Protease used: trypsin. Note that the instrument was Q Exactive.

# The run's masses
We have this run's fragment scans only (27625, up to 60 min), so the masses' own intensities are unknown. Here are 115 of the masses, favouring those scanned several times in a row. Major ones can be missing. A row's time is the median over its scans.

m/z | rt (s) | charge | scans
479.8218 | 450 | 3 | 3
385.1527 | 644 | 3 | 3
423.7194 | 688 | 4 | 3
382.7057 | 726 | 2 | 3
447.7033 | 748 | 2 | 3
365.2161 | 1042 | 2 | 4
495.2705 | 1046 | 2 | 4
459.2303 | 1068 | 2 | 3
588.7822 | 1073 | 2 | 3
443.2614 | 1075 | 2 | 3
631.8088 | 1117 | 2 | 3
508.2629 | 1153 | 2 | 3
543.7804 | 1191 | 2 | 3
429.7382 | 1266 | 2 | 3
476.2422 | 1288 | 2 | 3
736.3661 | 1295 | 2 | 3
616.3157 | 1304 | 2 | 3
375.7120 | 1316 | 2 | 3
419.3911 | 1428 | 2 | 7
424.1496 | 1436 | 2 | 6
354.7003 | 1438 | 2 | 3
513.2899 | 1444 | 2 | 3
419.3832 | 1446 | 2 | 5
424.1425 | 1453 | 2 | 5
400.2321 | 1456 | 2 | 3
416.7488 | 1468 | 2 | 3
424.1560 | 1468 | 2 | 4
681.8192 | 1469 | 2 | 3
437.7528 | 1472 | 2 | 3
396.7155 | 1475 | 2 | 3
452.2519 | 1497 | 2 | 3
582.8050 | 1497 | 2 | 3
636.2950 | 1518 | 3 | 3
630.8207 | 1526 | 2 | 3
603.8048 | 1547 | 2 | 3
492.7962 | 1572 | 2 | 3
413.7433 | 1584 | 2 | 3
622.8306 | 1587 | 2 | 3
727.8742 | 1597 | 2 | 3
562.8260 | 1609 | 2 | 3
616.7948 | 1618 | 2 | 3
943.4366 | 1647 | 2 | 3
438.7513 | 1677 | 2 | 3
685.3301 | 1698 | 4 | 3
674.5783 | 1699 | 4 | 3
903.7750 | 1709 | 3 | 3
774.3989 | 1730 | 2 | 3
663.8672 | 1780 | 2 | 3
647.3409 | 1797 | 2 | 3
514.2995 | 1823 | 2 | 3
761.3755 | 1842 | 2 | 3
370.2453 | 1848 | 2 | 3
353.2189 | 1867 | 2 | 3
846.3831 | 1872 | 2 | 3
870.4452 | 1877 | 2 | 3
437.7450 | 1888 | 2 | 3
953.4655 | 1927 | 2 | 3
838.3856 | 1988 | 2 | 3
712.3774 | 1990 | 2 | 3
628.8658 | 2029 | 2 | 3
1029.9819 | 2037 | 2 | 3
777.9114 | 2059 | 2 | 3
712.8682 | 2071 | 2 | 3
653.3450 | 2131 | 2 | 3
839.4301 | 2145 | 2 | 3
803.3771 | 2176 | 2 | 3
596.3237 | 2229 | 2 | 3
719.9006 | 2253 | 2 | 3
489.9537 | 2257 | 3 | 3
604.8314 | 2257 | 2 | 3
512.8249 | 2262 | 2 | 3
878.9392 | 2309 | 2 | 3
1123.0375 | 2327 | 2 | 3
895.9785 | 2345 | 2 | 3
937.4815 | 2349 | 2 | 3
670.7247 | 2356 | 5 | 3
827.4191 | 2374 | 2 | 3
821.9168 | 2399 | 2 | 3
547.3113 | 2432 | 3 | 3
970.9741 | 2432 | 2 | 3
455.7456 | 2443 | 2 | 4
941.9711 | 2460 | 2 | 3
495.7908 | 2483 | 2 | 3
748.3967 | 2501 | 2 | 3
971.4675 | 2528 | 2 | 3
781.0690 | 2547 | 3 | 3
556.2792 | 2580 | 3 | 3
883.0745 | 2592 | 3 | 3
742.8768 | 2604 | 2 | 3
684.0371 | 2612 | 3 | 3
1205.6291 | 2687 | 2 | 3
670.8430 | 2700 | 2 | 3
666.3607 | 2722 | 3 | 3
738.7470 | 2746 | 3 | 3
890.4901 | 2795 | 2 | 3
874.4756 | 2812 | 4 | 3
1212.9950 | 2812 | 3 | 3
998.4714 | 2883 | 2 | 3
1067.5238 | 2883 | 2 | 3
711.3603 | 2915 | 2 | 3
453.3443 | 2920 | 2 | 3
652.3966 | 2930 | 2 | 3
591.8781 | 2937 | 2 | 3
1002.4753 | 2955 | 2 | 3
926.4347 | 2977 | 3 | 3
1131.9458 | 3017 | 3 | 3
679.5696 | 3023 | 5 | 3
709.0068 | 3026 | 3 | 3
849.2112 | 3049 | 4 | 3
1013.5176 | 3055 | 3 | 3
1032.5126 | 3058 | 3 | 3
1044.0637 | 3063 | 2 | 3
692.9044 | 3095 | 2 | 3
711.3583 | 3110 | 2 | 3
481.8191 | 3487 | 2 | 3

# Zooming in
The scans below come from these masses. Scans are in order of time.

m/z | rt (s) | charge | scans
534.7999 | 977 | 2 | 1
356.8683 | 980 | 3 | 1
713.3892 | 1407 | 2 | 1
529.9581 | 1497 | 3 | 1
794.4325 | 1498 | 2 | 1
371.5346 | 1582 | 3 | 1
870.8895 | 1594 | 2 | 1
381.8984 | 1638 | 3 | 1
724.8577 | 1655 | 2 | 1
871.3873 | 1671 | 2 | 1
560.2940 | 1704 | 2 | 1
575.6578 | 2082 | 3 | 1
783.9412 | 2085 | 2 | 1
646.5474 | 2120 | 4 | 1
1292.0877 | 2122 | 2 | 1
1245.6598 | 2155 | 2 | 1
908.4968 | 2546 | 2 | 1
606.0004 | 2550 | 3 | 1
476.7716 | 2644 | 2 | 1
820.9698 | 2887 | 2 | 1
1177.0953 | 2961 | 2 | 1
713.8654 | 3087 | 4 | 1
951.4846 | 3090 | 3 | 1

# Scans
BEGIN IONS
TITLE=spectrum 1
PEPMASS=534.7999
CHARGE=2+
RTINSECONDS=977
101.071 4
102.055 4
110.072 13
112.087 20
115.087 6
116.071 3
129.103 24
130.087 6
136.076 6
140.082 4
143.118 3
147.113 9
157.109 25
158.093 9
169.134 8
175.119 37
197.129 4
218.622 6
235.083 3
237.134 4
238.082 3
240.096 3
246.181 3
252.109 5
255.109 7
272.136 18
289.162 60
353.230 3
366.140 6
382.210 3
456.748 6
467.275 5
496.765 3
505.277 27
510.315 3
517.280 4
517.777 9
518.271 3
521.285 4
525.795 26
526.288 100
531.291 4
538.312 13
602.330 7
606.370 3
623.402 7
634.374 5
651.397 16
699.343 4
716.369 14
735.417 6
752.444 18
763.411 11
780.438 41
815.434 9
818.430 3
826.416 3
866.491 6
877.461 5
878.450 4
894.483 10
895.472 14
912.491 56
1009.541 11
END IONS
Assignment: RPVNALENR (prob. 99%)
Peak labels: 102.06 Imm-E, 112.09 Imm-R-17, 157.11 y1-18, 158.09 y1-17, 169.13 internal PV-28, 175.12 y1, 197.13 internal PV, 237.13 b2-17, 272.14 y2-17, 289.16 y2, 353.23 b3, 382.21 b7-17^2, 456.75 y8^2, 467.28 b4, 510.32 a5, 521.29 b5-17, 525.80 prec-18^2, 526.29 prec-17^2, 531.29 y4, 538.31 b5, 602.33 y5, 623.40 a6, 634.37 b6-17, 651.40 b6, 699.34 y6-17, 716.37 y6, 752.44 a7, 763.41 b7-17, 780.44 b7, 815.43 y7, 866.49 a8, 877.46 b8-17, 894.48 b8, 895.47 y8-17, 912.49 y8

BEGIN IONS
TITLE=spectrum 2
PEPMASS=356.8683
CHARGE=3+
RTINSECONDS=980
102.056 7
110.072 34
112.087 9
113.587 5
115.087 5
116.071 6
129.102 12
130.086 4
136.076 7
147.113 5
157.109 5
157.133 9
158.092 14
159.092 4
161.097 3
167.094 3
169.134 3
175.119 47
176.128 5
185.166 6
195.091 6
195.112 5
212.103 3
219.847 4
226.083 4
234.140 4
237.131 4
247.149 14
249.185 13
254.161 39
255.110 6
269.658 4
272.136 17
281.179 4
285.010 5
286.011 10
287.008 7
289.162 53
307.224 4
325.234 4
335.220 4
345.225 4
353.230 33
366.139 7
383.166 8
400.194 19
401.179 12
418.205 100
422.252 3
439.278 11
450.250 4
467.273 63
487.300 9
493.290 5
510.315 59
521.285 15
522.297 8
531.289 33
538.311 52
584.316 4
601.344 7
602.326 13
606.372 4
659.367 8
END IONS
The same neutral mass as scan 1, in a different charge state and at about the same time. Recurring here: that scan's b3, b4, b5, y1, y2, y4 and y5.
Assignment: RPVNALENR (prob. 99%)
Peak labels: 102.06 Imm-E, 112.09 Imm-R-17, 157.11 y1-18, 158.09 y1-17, 175.12 y1, 234.14 b4^2, 254.16 b2, 269.66 b5^2, 272.14 y2-17, 289.16 y2, 325.23 a3, 335.22 b3-18, 353.23 b3, 400.19 y3-18, 401.18 y3-17, 418.21 y3, 439.28 a4, 450.25 b4-17, 467.27 b4, 510.32 a5, 521.29 b5-17, 531.29 y4, 538.31 b5, 584.32 y5-18, 602.33 y5

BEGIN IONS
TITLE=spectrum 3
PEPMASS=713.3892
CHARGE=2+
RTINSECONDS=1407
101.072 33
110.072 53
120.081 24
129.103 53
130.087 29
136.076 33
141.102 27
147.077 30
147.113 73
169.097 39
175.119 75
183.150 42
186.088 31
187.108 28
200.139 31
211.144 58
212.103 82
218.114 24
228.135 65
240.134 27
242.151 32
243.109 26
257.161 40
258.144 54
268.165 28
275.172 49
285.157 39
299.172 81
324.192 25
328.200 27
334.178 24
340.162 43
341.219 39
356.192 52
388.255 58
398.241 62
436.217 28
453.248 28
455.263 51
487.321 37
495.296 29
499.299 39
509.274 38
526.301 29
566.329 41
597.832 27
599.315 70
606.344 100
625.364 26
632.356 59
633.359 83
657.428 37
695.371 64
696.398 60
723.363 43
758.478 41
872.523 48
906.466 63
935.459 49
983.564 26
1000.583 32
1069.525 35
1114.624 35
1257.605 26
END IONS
Assignment: VDPNQNTGIVIQK (prob. 99%)
Peak labels: 101.07 Imm-Q, 129.10 y1-18, 130.09 y1-17, 147.11 y1, 187.11 a2, 257.16 y2-18, 258.14 y2-17, 275.17 y2, 340.16 internal PNQ, 341.22 internal VIQ, 388.26 y3, 487.32 y4, 597.83 y11-17^2, 606.34 y11^2, 657.43 y6, 758.48 y7, 872.52 y8, 983.56 y9-17, 1000.58 y9, 1114.62 y10

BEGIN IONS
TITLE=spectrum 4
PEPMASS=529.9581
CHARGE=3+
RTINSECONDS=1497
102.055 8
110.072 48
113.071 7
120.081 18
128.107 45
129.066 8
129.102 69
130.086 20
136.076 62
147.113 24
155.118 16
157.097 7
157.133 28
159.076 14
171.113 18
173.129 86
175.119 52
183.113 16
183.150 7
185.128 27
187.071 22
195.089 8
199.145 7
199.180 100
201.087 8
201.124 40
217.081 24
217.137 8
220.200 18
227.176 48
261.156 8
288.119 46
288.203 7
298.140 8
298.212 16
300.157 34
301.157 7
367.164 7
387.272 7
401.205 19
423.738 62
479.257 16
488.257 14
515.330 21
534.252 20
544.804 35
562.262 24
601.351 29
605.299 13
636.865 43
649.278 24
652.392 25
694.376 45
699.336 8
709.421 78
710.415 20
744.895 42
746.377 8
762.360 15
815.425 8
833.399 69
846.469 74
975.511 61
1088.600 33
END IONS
Assignment: VTDALLEHGHQVLR (prob. 99%)
Peak labels: 102.06 Imm-E, 110.07 Imm-H, 157.13 internal AL-28, 159.08 internal DA-28, 173.13 a2, 175.12 y1, 183.11 b2-18, 185.13 internal AL, 187.07 internal DA, 195.09 internal HG, 199.18 internal LL-28, 201.12 b2, 217.08 internal TD, 227.18 internal LL, 288.12 internal TDA, 288.20 y2, 298.14 b3-18, 298.21 internal ALL, 300.16 internal DAL, 387.27 y3, 401.21 internal TDAL, 423.74 y7^2, 479.26 y8-18^2, 488.26 y8^2, 515.33 y4, 544.80 y9^2, 601.35 y10^2, 636.87 y11^2, 652.39 y5, 694.38 y12^2, 744.90 y13^2, 846.47 y7, 975.51 y8, 1088.60 y9

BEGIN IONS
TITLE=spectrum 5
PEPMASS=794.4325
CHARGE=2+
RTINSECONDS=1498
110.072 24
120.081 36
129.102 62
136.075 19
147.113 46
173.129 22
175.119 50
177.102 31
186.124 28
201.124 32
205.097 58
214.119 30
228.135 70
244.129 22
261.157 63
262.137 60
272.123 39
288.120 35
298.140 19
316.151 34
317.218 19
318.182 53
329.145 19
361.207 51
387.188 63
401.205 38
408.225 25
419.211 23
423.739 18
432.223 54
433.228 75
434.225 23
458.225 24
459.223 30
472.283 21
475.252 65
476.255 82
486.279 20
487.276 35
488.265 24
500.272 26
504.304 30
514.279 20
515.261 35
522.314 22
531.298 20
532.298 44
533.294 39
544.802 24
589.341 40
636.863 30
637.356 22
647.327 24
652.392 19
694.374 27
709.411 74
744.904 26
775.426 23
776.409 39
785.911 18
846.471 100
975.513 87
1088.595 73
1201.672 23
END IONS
The same neutral mass as scan 4, in a different charge state and at about the same time. Recurring here: scan 4's y7^2, y8, y8^2, y9, y9^2, y11^2, y12^2 and y13^2.
Assignment: VTDALLEHGHQVLR (prob. 99%)
Peak labels: 110.07 Imm-H, 173.13 a2, 175.12 y1, 201.12 b2, 288.12 internal TDA, 298.14 b3-18, 316.15 b3, 387.19 b4, 401.21 internal TDAL, 423.74 y7^2, 488.27 y8^2, 500.27 b5, 544.80 y9^2, 636.86 y11^2, 652.39 y5, 694.37 y12^2, 709.41 y6, 744.90 y13^2, 846.47 y7, 975.51 y8, 1088.60 y9, 1201.67 y10

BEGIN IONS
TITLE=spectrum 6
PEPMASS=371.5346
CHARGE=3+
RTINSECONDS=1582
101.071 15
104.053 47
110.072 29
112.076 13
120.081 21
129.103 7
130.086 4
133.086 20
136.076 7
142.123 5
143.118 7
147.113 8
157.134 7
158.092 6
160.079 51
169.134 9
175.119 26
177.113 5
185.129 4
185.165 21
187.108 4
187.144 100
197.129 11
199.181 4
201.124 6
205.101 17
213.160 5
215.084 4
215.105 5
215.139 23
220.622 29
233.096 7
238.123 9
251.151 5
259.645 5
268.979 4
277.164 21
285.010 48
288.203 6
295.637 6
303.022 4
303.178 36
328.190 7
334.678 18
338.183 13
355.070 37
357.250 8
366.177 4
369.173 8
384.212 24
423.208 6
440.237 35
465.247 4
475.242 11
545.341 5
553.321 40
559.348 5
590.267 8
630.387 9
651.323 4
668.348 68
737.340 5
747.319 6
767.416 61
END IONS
Assignment: MTIVDLHGAR (prob. 99%)
Peak labels: 104.05 Imm-M, 110.07 Imm-H, 158.09 y1-17, 175.12 y1, 185.17 internal IV-28, 187.14 internal TI-28, 197.13 internal TI-18, 205.10 a2, 213.16 internal IV, 215.08 b2-18, 215.14 internal TI, 220.62 y4^2, 233.10 b2, 251.15 internal LH, 277.16 y5^2, 303.18 y3, 334.68 y6^2, 366.18 internal DLH, 384.21 y7^2, 423.21 y4-17, 440.24 y4, 465.25 internal VDLH, 553.32 y5, 651.32 y6-17, 668.35 y6, 767.42 y7

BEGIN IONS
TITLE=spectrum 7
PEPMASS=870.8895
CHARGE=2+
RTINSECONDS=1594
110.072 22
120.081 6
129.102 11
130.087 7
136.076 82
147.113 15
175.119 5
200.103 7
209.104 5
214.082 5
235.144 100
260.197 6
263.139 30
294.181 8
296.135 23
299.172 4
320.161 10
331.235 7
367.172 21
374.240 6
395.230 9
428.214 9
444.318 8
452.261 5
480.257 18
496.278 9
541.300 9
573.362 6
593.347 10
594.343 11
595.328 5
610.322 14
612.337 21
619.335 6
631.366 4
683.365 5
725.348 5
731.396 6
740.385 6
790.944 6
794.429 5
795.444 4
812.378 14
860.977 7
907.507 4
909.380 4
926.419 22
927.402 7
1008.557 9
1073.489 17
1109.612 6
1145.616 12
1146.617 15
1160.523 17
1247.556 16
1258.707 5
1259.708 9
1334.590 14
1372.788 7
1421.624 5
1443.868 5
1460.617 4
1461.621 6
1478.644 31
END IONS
Assignment: YVGSSSSFNSDNTTFK (prob. 99%)
Peak labels: 120.08 Imm-F, 129.10 y1-18, 130.09 y1-17, 136.08 Imm-Y, 147.11 y1, 235.14 a2, 263.14 b2, 294.18 y2, 320.16 b3, 395.23 y3, 496.28 y4, 610.32 y5, 725.35 y6, 812.38 y7, 926.42 y8, 1073.49 y9, 1160.52 y10, 1247.56 y11, 1334.59 y12, 1421.62 y13, 1461.62 y14-17, 1478.64 y14

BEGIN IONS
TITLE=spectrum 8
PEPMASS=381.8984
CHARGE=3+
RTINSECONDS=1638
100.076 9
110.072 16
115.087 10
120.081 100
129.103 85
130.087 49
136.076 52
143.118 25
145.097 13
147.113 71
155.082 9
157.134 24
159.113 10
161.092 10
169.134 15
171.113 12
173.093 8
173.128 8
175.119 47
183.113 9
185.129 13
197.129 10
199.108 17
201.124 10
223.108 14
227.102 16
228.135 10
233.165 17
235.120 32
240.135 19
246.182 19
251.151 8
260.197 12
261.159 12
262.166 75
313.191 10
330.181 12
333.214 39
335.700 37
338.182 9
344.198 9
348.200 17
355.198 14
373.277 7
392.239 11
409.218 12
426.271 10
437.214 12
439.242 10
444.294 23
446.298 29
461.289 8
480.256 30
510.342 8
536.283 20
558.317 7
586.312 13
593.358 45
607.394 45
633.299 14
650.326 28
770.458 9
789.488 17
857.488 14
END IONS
Assignment: PEKPVFLSVK (prob. 99%)
Peak labels: 120.08 Imm-F, 129.10 y1-18, 130.09 y1-17, 147.11 y1, 199.11 a2, 227.10 b2, 246.18 y2, 333.21 y3, 344.20 internal PVF, 355.20 b3, 446.30 y4, 789.49 y7

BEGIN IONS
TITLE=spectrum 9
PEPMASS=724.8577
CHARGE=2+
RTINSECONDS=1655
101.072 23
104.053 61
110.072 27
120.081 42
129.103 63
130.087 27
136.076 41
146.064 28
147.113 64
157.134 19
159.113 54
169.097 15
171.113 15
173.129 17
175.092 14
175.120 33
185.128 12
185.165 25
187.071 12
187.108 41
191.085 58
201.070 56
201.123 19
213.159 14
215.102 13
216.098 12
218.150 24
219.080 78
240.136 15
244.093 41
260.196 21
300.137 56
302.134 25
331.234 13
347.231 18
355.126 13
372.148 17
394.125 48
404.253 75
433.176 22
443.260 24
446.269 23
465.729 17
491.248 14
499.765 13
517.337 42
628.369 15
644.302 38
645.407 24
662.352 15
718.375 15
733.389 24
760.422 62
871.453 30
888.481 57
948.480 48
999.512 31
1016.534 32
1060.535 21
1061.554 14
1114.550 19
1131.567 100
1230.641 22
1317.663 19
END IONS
Assignment: MSVDQQDQLGSLK (prob. 99%)
Peak labels: 101.07 Imm-Q, 104.05 Imm-M, 129.10 y1-18, 130.09 y1-17, 147.11 y1, 159.11 internal SV-28, 169.10 internal SV-18, 171.11 internal LG, 173.13 internal SL-28, 187.11 internal SV, 191.09 a2, 201.07 b2-18, 201.12 internal SL, 215.10 internal VD, 216.10 internal DQ-28, 219.08 b2, 244.09 internal DQ, 260.20 y2, 300.14 b3-18, 302.13 internal SVD, 347.23 y3, 404.25 y4, 433.18 b4, 499.77 y9-18^2, 517.34 y5, 628.37 y6-17, 760.42 y7, 871.45 y8-17, 888.48 y8, 999.51 y9-17, 1016.53 y9, 1114.55 y10-17, 1131.57 y10, 1230.64 y11, 1317.66 y12

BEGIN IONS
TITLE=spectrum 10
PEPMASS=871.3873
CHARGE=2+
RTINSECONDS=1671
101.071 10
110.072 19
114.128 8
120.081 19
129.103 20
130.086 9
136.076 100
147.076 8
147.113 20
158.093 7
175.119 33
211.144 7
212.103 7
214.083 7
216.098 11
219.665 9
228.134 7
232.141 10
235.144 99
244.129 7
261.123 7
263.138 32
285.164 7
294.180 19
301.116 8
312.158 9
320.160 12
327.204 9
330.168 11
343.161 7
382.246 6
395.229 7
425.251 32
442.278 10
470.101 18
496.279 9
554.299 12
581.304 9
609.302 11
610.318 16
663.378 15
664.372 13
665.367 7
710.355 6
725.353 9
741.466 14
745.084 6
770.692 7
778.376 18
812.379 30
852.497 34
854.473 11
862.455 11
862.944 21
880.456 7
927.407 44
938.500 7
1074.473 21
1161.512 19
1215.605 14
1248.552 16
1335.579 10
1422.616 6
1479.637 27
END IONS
Against scan 7, this peptide measures about 1.00 Da heavier. Shared peaks include scan 7's b3, y1, y2, y3, y4, y5, y6 and y7. Moved by the same mass: that scan's y8 to 927.41, y9 to 1074.47, y10 to 1161.51, y11 to 1248.55, y12 to 1335.58.
Assignment: YVGSSSSFN(+0.98)SDNTTFK (prob. 99%)
Peak labels: 120.08 Imm-F, 129.10 y1-18, 130.09 y1-17, 136.08 Imm-Y, 147.11 y1, 216.10 internal NT, 235.14 a2, 244.13 internal VGS, 263.14 b2, 294.18 y2, 320.16 b3, 395.23 y3, 496.28 y4, 610.32 y5, 725.35 y6, 812.38 y7, 927.41 y8, 1074.47 y9, 1161.51 y10, 1248.55 y11, 1335.58 y12, 1422.62 y13, 1479.64 y14

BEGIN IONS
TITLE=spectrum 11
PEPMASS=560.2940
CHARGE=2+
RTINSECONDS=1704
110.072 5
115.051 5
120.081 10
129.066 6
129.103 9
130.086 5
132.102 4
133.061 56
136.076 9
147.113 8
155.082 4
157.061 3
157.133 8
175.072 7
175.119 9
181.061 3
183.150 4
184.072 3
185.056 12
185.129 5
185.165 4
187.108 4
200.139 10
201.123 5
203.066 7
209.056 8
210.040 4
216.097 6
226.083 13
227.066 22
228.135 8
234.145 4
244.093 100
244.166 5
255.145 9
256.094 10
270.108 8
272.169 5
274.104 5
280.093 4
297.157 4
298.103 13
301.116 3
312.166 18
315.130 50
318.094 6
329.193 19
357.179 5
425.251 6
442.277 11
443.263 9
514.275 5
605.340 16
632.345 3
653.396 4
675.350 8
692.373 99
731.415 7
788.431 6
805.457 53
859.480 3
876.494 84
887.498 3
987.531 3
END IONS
Assignment: DQAISYLGPR (prob. 50%) or DQAISYIGPR (prob. 50%)
Leucine and isoleucine cannot be told apart here.
Peak labels (best match): 136.08 Imm-Y, 155.08 internal GP, 157.13 internal AI-28, 175.12 y1, 185.13 internal AI, 201.12 internal IS, 216.10 a2, 226.08 b2-18, 227.07 b2-17, 244.09 b2, 255.15 y2-17, 272.17 y2, 298.10 b3-17, 312.17 y3-17, 315.13 b3, 329.19 y3, 425.25 y4-17, 442.28 y4, 605.34 y5, 675.35 y6-17, 692.37 y6, 788.43 y7-17, 805.46 y7, 876.49 y8, 987.53 y9-17

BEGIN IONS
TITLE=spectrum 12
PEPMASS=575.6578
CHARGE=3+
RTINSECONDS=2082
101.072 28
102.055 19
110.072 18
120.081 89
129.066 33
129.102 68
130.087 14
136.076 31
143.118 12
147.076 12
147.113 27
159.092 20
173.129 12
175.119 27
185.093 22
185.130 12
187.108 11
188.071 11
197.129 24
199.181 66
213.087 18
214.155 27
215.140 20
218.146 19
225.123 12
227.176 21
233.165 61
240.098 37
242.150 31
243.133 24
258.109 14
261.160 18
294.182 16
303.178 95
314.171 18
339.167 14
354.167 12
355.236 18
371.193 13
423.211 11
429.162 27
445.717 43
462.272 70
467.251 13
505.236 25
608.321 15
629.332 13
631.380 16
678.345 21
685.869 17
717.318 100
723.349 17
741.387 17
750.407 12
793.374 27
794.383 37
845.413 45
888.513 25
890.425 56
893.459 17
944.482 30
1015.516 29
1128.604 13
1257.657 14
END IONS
Assignment: ILQIELAVKPDSDQR (prob. 99%)
Peak labels: 101.07 Imm-Q, 102.06 Imm-E, 175.12 y1, 199.18 a2, 227.18 b2, 303.18 y2, 314.17 internal ELA, 355.24 b3, 371.19 internal QIE, 423.21 y7^2, 505.24 y4, 629.33 y11^2, 685.87 y12^2, 717.32 y6, 741.39 y13-17^2, 845.41 y7, 944.48 y8, 1015.52 y9, 1128.60 y10, 1257.66 y11

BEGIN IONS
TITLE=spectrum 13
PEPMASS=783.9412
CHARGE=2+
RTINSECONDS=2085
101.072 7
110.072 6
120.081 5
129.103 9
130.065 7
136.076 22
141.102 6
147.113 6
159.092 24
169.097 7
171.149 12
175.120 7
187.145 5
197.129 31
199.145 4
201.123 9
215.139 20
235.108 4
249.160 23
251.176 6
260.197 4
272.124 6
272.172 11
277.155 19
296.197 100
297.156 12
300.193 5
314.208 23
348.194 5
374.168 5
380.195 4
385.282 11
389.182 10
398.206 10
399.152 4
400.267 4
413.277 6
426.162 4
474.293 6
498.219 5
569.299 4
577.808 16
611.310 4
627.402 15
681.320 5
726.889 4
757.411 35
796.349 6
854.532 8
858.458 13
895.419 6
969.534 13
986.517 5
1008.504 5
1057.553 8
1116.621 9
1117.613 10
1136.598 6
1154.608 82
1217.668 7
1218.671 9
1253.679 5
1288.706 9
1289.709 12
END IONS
Assignment: LTVVPAQTPADDVLK (prob. 99%)
Peak labels: 101.07 Imm-Q, 129.10 y1-18, 141.10 internal PA-28, 147.11 y1, 169.10 internal PA, 171.15 internal VV-28, 187.15 a2, 197.13 b2-18, 199.15 internal VV, 201.12 internal TV, 215.14 b2, 260.20 y2, 296.20 b3-18, 297.16 internal PAQ, 300.19 internal TVV, 314.21 b3, 385.28 a4, 398.21 internal PAQT, 399.15 internal PADD, 413.28 b4, 474.29 y4, 498.22 internal PADDV, 569.30 y11-17^2, 577.81 y11^2, 757.41 y7, 858.46 y8, 986.52 y9, 1057.55 y10, 1136.60 y11-18, 1154.61 y11, 1253.68 y12

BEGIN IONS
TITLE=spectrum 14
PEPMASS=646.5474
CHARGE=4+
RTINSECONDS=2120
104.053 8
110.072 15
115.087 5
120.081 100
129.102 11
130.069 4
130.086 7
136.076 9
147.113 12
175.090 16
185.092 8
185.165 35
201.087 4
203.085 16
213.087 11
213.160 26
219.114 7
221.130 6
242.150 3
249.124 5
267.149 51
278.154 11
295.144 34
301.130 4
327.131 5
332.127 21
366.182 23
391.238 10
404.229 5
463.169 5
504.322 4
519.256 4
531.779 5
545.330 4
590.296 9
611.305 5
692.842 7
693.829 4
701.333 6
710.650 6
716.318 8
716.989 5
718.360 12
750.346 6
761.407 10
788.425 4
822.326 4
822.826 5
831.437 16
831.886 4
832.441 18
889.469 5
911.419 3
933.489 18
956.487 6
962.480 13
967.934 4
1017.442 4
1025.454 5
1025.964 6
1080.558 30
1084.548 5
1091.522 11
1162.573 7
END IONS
Assignment: FFAAPDNGTYDYHQEDAHILMK (prob. 99%)
Peak labels: 104.05 Imm-M, 110.07 Imm-H, 120.08 Imm-F, 129.10 y1-18, 130.09 y1-17, 136.08 Imm-Y, 147.11 y1, 185.09 internal PD-28, 213.09 internal PD, 219.11 internal FA, 267.15 a2, 278.15 y2, 295.14 b2, 301.13 internal YH, 327.13 internal PDN, 366.18 b3, 391.24 y3, 504.32 y4, 611.31 y10^2, 692.84 y11^2, 716.32 y18^3, 750.35 y12^2, 831.89 y13^2, 956.49 y8, 967.93 y16^2, 1025.45 y17^2, 1025.96 y17^2 isotope, 1084.55 y9
Likely co-fragmented peptide: IVFTATDADVIK/2 at m/z 646.86, with 213.16 b2, 545.33 y5, 761.41 y7, 832.44 y8, 933.49 y9, 1080.56 y10

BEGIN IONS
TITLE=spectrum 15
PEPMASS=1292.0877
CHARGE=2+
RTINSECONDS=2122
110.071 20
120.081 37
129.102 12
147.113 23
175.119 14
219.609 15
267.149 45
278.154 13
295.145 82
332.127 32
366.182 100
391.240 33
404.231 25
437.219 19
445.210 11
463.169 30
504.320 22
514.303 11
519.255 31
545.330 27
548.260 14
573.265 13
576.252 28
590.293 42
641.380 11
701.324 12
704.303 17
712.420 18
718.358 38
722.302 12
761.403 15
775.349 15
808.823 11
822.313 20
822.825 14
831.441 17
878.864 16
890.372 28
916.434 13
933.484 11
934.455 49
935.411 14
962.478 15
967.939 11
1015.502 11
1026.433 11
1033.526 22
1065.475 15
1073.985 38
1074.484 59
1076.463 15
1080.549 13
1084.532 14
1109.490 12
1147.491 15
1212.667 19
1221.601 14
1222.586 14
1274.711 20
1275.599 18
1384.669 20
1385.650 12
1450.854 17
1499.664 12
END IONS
Same neutral mass as scan 14, at another charge and at about the same time. Recurring here: scan 14's b2, b3, y1, y2, y3, y4, y9 and y16^2.
Assignment: FFAAPDNGTYDYHQEDAHILMK (prob. 99%)
Peak labels: 110.07 Imm-H, 120.08 Imm-F, 129.10 y1-18, 147.11 y1, 267.15 a2, 278.15 y2, 295.15 b2, 366.18 b3, 391.24 y3, 437.22 b4, 504.32 y4, 641.38 y5, 712.42 y6, 878.86 b15^2, 967.94 y16^2, 1065.48 y18-17^2, 1073.99 y18^2, 1074.48 y18^2 isotope, 1084.53 y9, 1109.49 y19^2, 1221.60 y10, 1384.67 y11

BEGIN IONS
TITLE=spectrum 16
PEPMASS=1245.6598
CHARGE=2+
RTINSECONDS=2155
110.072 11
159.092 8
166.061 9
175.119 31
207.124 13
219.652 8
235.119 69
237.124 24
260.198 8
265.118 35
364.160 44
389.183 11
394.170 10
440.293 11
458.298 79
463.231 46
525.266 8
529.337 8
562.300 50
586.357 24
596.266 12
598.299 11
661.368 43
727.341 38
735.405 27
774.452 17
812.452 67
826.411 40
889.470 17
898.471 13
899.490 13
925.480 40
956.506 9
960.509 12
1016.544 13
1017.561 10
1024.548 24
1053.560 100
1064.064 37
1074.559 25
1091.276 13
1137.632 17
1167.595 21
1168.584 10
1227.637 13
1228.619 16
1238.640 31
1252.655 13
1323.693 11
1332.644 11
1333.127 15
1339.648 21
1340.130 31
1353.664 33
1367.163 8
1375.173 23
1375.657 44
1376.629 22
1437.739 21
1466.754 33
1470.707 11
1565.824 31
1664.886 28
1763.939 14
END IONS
Assignment: TYVPHEVVVLDANPGSPEGAPTLK (prob. 90%)
Peak labels: 110.07 Imm-H, 207.12 internal PH-28, 235.12 internal PH, 237.12 a2, 260.20 y2, 265.12 b2, 364.16 internal PHE, 458.30 y4, 463.23 internal VPHE, 529.34 y5, 562.30 internal PHEVV, 586.36 y6, 598.30 b5, 661.37 internal PHEVVV, 727.34 b6, 812.45 y8, 826.41 b7, 899.49 y9, 925.48 b8, 956.51 y10, 1024.55 b9, 1053.56 y11, 1064.06 y21^2, 1137.63 b10, 1167.60 y12, 1238.64 y13, 1252.66 b11, 1323.69 b12, 1353.66 y14, 1437.74 b13, 1466.75 y15, 1565.82 y16, 1664.89 y17

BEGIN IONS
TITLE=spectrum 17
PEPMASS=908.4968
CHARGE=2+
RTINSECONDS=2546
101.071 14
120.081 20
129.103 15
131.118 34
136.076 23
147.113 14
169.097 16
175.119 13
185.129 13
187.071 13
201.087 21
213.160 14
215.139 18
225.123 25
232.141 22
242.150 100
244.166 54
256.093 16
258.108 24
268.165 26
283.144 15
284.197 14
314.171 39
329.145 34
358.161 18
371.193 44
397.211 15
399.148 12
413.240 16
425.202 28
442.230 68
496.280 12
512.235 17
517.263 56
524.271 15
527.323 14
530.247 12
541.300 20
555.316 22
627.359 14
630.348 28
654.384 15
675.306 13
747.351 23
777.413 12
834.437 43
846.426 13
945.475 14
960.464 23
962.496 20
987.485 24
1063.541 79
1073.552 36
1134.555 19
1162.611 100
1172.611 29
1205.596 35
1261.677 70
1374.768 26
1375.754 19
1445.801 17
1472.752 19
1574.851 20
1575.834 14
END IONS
Assignment: LQEALVVTQGFIGSEPK (prob. 99%)
Peak labels: 101.07 Imm-Q, 120.08 Imm-F, 129.10 y1-18, 147.11 y1, 185.13 internal AL, 201.09 internal EA, 213.16 internal LV, 225.12 b2-17, 242.15 b2, 244.17 y2, 258.11 internal QE, 284.20 internal ALV, 314.17 internal EAL, 329.15 internal QEA, 371.19 b3, 413.24 internal EALV, 425.20 b4-17, 442.23 b4, 517.26 y5, 527.32 a5, 555.32 b5, 630.35 y6, 654.38 b6, 777.41 y7, 834.44 y8, 945.48 y9-17, 962.50 y9, 1063.54 y10, 1162.61 y11, 1261.68 y12, 1374.77 y13, 1445.80 y14, 1574.85 y15
Likely co-fragmented peptide: IEDATLVLNVGDEVEAK/2 at m/z 907.98, with 358.16 b3, 530.25 b5, 747.35 y7, 846.43 y8, 960.46 y9, 1073.55 y10, 1172.61 y11

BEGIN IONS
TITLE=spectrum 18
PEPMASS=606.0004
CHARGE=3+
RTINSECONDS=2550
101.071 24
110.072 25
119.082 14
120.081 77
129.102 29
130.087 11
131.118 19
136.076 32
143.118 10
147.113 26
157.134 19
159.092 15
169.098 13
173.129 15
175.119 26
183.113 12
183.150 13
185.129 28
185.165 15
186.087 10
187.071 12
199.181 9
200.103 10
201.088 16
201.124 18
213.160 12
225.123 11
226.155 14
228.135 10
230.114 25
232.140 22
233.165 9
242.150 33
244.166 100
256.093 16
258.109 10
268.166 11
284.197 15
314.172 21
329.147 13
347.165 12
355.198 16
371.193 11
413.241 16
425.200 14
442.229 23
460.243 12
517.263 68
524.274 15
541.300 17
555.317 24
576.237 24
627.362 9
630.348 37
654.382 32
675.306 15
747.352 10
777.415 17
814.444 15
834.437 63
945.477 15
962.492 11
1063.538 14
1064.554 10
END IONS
The same neutral mass as scan 17, in a different charge state and at about the same time. Shared peaks include scan 17's y1, y2, y5, y6, y7, y8, y9 and y10.
Assignment: LQEALVVTQGFIGSEPK (prob. 99%)
Peak labels: 101.07 Imm-Q, 120.08 Imm-F, 129.10 y1-18, 130.09 y1-17, 147.11 y1, 157.13 internal AL-28, 173.13 internal VT-28, 183.11 internal VT-18, 185.13 internal AL, 185.17 internal LV-28, 186.09 internal QG, 201.09 internal EA, 201.12 internal VT, 213.16 internal LV, 225.12 b2-17, 226.16 y2-18, 230.11 internal TQ, 242.15 b2, 244.17 y2, 258.11 internal QE, 284.20 internal ALV, 314.17 internal EAL, 329.15 internal QEA, 355.20 y3-18, 371.19 b3, 413.24 internal EALV, 425.20 b4-17, 442.23 b4, 460.24 y4, 517.26 y5, 555.32 b5, 630.35 y6, 654.38 b6, 777.42 y7, 834.44 y8, 945.48 y9-17, 962.49 y9, 1063.54 y10

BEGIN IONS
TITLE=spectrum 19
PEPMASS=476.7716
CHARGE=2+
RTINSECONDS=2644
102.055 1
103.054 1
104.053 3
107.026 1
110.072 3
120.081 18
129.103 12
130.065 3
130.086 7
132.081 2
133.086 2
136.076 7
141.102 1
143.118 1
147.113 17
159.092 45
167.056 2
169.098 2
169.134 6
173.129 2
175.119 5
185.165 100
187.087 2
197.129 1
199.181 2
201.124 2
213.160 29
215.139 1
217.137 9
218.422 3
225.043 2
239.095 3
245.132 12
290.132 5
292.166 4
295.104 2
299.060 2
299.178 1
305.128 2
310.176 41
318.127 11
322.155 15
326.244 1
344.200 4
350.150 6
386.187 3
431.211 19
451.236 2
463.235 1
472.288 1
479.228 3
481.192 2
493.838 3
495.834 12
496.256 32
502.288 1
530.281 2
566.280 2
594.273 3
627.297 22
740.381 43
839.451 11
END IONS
Assignment: LVLMWYK (prob. 99%)
Peak labels: 104.05 Imm-M, 129.10 y1-18, 130.09 y1-17, 136.08 Imm-Y, 147.11 y1, 159.09 Imm-W, 185.17 a2, 213.16 b2, 217.14 internal LM-28, 245.13 internal LM, 290.13 internal MW-28, 292.17 y2-18, 310.18 y2, 318.13 internal MW, 322.16 internal WY-28, 326.24 b3, 344.20 internal VLM, 350.15 internal WY, 431.21 internal LMW, 479.23 y3-17, 481.19 internal MWY, 496.26 y3, 530.28 internal VLMW, 594.27 internal LMWY, 627.30 y4, 740.38 y5, 839.45 y6

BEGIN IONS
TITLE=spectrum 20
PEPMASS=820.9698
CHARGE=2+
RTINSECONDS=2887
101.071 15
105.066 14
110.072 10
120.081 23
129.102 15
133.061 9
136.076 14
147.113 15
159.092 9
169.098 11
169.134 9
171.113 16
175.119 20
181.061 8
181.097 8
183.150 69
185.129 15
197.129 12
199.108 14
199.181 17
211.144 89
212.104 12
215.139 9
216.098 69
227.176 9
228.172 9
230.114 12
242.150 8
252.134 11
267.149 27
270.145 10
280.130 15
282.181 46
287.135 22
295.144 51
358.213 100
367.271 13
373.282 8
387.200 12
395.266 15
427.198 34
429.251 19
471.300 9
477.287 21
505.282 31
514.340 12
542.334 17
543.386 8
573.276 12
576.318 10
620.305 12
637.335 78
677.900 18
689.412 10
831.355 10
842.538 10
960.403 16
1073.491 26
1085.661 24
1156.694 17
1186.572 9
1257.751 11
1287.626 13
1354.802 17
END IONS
Assignment: SQAPTAGSVDLAGILLK (prob. 99%)
Peak labels: 101.07 Imm-Q, 129.10 y1-18, 147.11 y1, 216.10 b2, 287.14 b3, 373.28 y3, 471.30 y9^2, 543.39 y5, 677.90 y14^2, 842.54 y8, 1085.66 y11, 1156.69 y12, 1257.75 y13, 1354.80 y14

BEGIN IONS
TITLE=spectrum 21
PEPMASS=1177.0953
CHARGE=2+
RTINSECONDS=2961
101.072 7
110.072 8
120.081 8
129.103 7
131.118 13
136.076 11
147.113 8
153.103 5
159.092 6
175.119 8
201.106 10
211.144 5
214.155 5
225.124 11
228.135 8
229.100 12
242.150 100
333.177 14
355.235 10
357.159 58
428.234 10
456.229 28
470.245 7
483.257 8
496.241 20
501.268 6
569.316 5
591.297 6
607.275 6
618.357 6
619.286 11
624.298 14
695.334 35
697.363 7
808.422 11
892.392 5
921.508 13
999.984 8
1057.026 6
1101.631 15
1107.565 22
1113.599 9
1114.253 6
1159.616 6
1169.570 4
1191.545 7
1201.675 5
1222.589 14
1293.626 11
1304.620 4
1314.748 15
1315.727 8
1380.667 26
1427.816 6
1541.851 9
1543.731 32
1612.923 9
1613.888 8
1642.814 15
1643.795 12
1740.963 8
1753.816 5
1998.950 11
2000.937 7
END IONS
Assignment: LQIPMQVYSADGELIAQYGEK (prob. 99%)
Peak labels: 101.07 Imm-Q, 129.10 y1-18, 136.08 Imm-Y, 147.11 y1, 201.11 internal PM-28, 211.14 internal IP, 214.16 a2, 225.12 b2-17, 228.14 internal QV, 229.10 internal PM, 242.15 b2, 333.18 y3, 355.24 b3, 357.16 internal PMQ, 456.23 internal PMQV, 470.25 internal QIPM, 496.24 y4, 607.28 y5-17, 624.30 y5, 695.33 y6, 808.42 y7, 921.51 y8, 999.98 y18^2, 1107.57 y10, 1222.59 y11, 1293.63 y12, 1380.67 y13, 1543.73 y14, 1642.81 y15, 1753.82 y16-17, 1998.95 y18

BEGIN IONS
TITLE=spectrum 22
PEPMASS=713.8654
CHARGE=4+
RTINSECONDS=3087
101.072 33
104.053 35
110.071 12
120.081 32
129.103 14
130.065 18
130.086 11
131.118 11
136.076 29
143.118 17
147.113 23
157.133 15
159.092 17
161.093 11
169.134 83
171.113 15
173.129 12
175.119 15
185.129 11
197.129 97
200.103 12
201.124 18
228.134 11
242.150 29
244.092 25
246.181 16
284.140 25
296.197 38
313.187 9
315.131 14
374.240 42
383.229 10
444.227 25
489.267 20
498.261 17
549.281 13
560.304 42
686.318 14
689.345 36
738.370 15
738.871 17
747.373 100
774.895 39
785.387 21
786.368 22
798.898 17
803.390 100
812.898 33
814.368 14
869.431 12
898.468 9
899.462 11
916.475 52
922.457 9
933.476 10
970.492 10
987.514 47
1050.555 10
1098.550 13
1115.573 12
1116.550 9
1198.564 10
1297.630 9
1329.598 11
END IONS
Assignment: PVVSDGMVLVHTSNGMLQALNEADGAVK (prob. 99%)
Peak labels: 101.07 Imm-Q, 104.05 Imm-M, 110.07 Imm-H, 129.10 y1-18, 130.09 y1-17, 143.12 internal AV-28, 147.11 y1, 157.13 internal AL-28, 169.13 a2, 171.11 internal AV, 185.13 internal AL, 197.13 b2, 200.10 internal QA, 228.13 internal LN, 242.15 internal LQ, 244.09 internal NE, 246.18 y2, 296.20 b3, 313.19 internal LQA, 315.13 internal NEA, 374.24 y4, 383.23 b4, 444.23 internal MLQA, 489.27 y5, 498.26 b5, 549.28 y11-18^2, 560.30 y6, 686.32 b7, 689.35 y7, 738.37 b15-18^2, 738.87 b15-18^2 isotope, 747.37 b15^2, 785.39 b8, 786.37 y8-17, 803.39 y8, 812.90 b16^2, 869.43 b17^2, 898.47 b9, 916.48 y9, 970.49 y10-17, 987.51 y10, 1098.55 y11-17, 1115.57 y11

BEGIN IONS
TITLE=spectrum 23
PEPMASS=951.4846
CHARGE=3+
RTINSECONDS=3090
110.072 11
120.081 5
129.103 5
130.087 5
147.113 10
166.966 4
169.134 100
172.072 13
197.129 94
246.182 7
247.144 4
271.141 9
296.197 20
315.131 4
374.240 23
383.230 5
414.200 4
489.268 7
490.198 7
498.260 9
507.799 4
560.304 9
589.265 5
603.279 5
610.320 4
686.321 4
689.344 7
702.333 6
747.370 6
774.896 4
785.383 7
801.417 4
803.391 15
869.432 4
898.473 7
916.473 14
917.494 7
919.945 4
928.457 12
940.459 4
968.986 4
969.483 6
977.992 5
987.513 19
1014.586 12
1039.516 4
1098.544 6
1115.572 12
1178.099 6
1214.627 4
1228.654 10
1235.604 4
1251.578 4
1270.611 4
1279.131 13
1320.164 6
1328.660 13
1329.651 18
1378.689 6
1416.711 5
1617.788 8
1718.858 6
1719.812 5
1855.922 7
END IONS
The same neutral mass as scan 22, in a different charge state and at about the same time. The peaks in common include that scan's y4, y5, y6, y7, y8, y9, y10 and y11.
Assignment: PVVSDGMVLVHTSNGMLQALNEADGAVK (prob. 99%)
Peak labels: 110.07 Imm-H, 129.10 y1-18, 130.09 y1-17, 147.11 y1, 169.13 a2, 172.07 internal NG, 197.13 b2, 246.18 y2, 296.20 b3, 315.13 internal NEA, 374.24 y4, 383.23 b4, 489.27 y5, 498.26 b5, 560.30 y6, 686.32 b7, 689.34 y7, 747.37 b15^2, 785.38 b8, 803.39 y8, 869.43 b17^2, 898.47 b9, 916.47 y9, 919.95 y18-17^2, 928.46 y18^2, 968.99 b19^2, 969.48 b19^2 isotope, 977.99 y19^2, 987.51 y10, 1098.54 y11-17, 1115.57 y11, 1178.10 y23^2, 1228.65 y12, 1235.60 y24^2, 1270.61 y25-17^2, 1279.13 y25^2, 1320.16 y26-17^2, 1328.66 y26^2, 1416.71 y14, 1617.79 y16, 1718.86 y17, 1855.92 y18

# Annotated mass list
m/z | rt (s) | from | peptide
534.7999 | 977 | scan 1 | RPVNALENR
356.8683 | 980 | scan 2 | RPVNALENR
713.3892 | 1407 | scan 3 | VDPNQNTGIVIQK
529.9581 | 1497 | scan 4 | VTDALLEHGHQVLR
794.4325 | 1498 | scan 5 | VTDALLEHGHQVLR
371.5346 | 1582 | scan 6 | MTIVDLHGAR
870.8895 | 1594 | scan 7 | YVGSSSSFNSDNTTFK
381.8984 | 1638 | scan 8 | PEKPVFLSVK
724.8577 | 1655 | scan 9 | MSVDQQDQLGSLK
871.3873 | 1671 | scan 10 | YVGSSSSFN(+0.98)SDNTTFK
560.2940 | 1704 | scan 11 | DQAISYLGPR (I or L uncertain)
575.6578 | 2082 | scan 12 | ILQIELAVKPDSDQR
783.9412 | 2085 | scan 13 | LTVVPAQTPADDVLK
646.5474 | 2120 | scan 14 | FFAAPDNGTYDYHQEDAHILMK
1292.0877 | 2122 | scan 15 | FFAAPDNGTYDYHQEDAHILMK
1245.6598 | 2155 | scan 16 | TYVPHEVVVLDANPGSPEGAPTLK
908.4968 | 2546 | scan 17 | LQEALVVTQGFIGSEPK
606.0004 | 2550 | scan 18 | LQEALVVTQGFIGSEPK
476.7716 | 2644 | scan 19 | LVLMWYK
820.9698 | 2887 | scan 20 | SQAPTAGSVDLAGILLK
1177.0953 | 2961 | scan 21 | LQIPMQVYSADGELIAQYGEK
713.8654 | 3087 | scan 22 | PVVSDGMVLVHTSNGMLQALNEADGAVK
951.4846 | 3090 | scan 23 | PVVSDGMVLVHTSNGMLQALNEADGAVK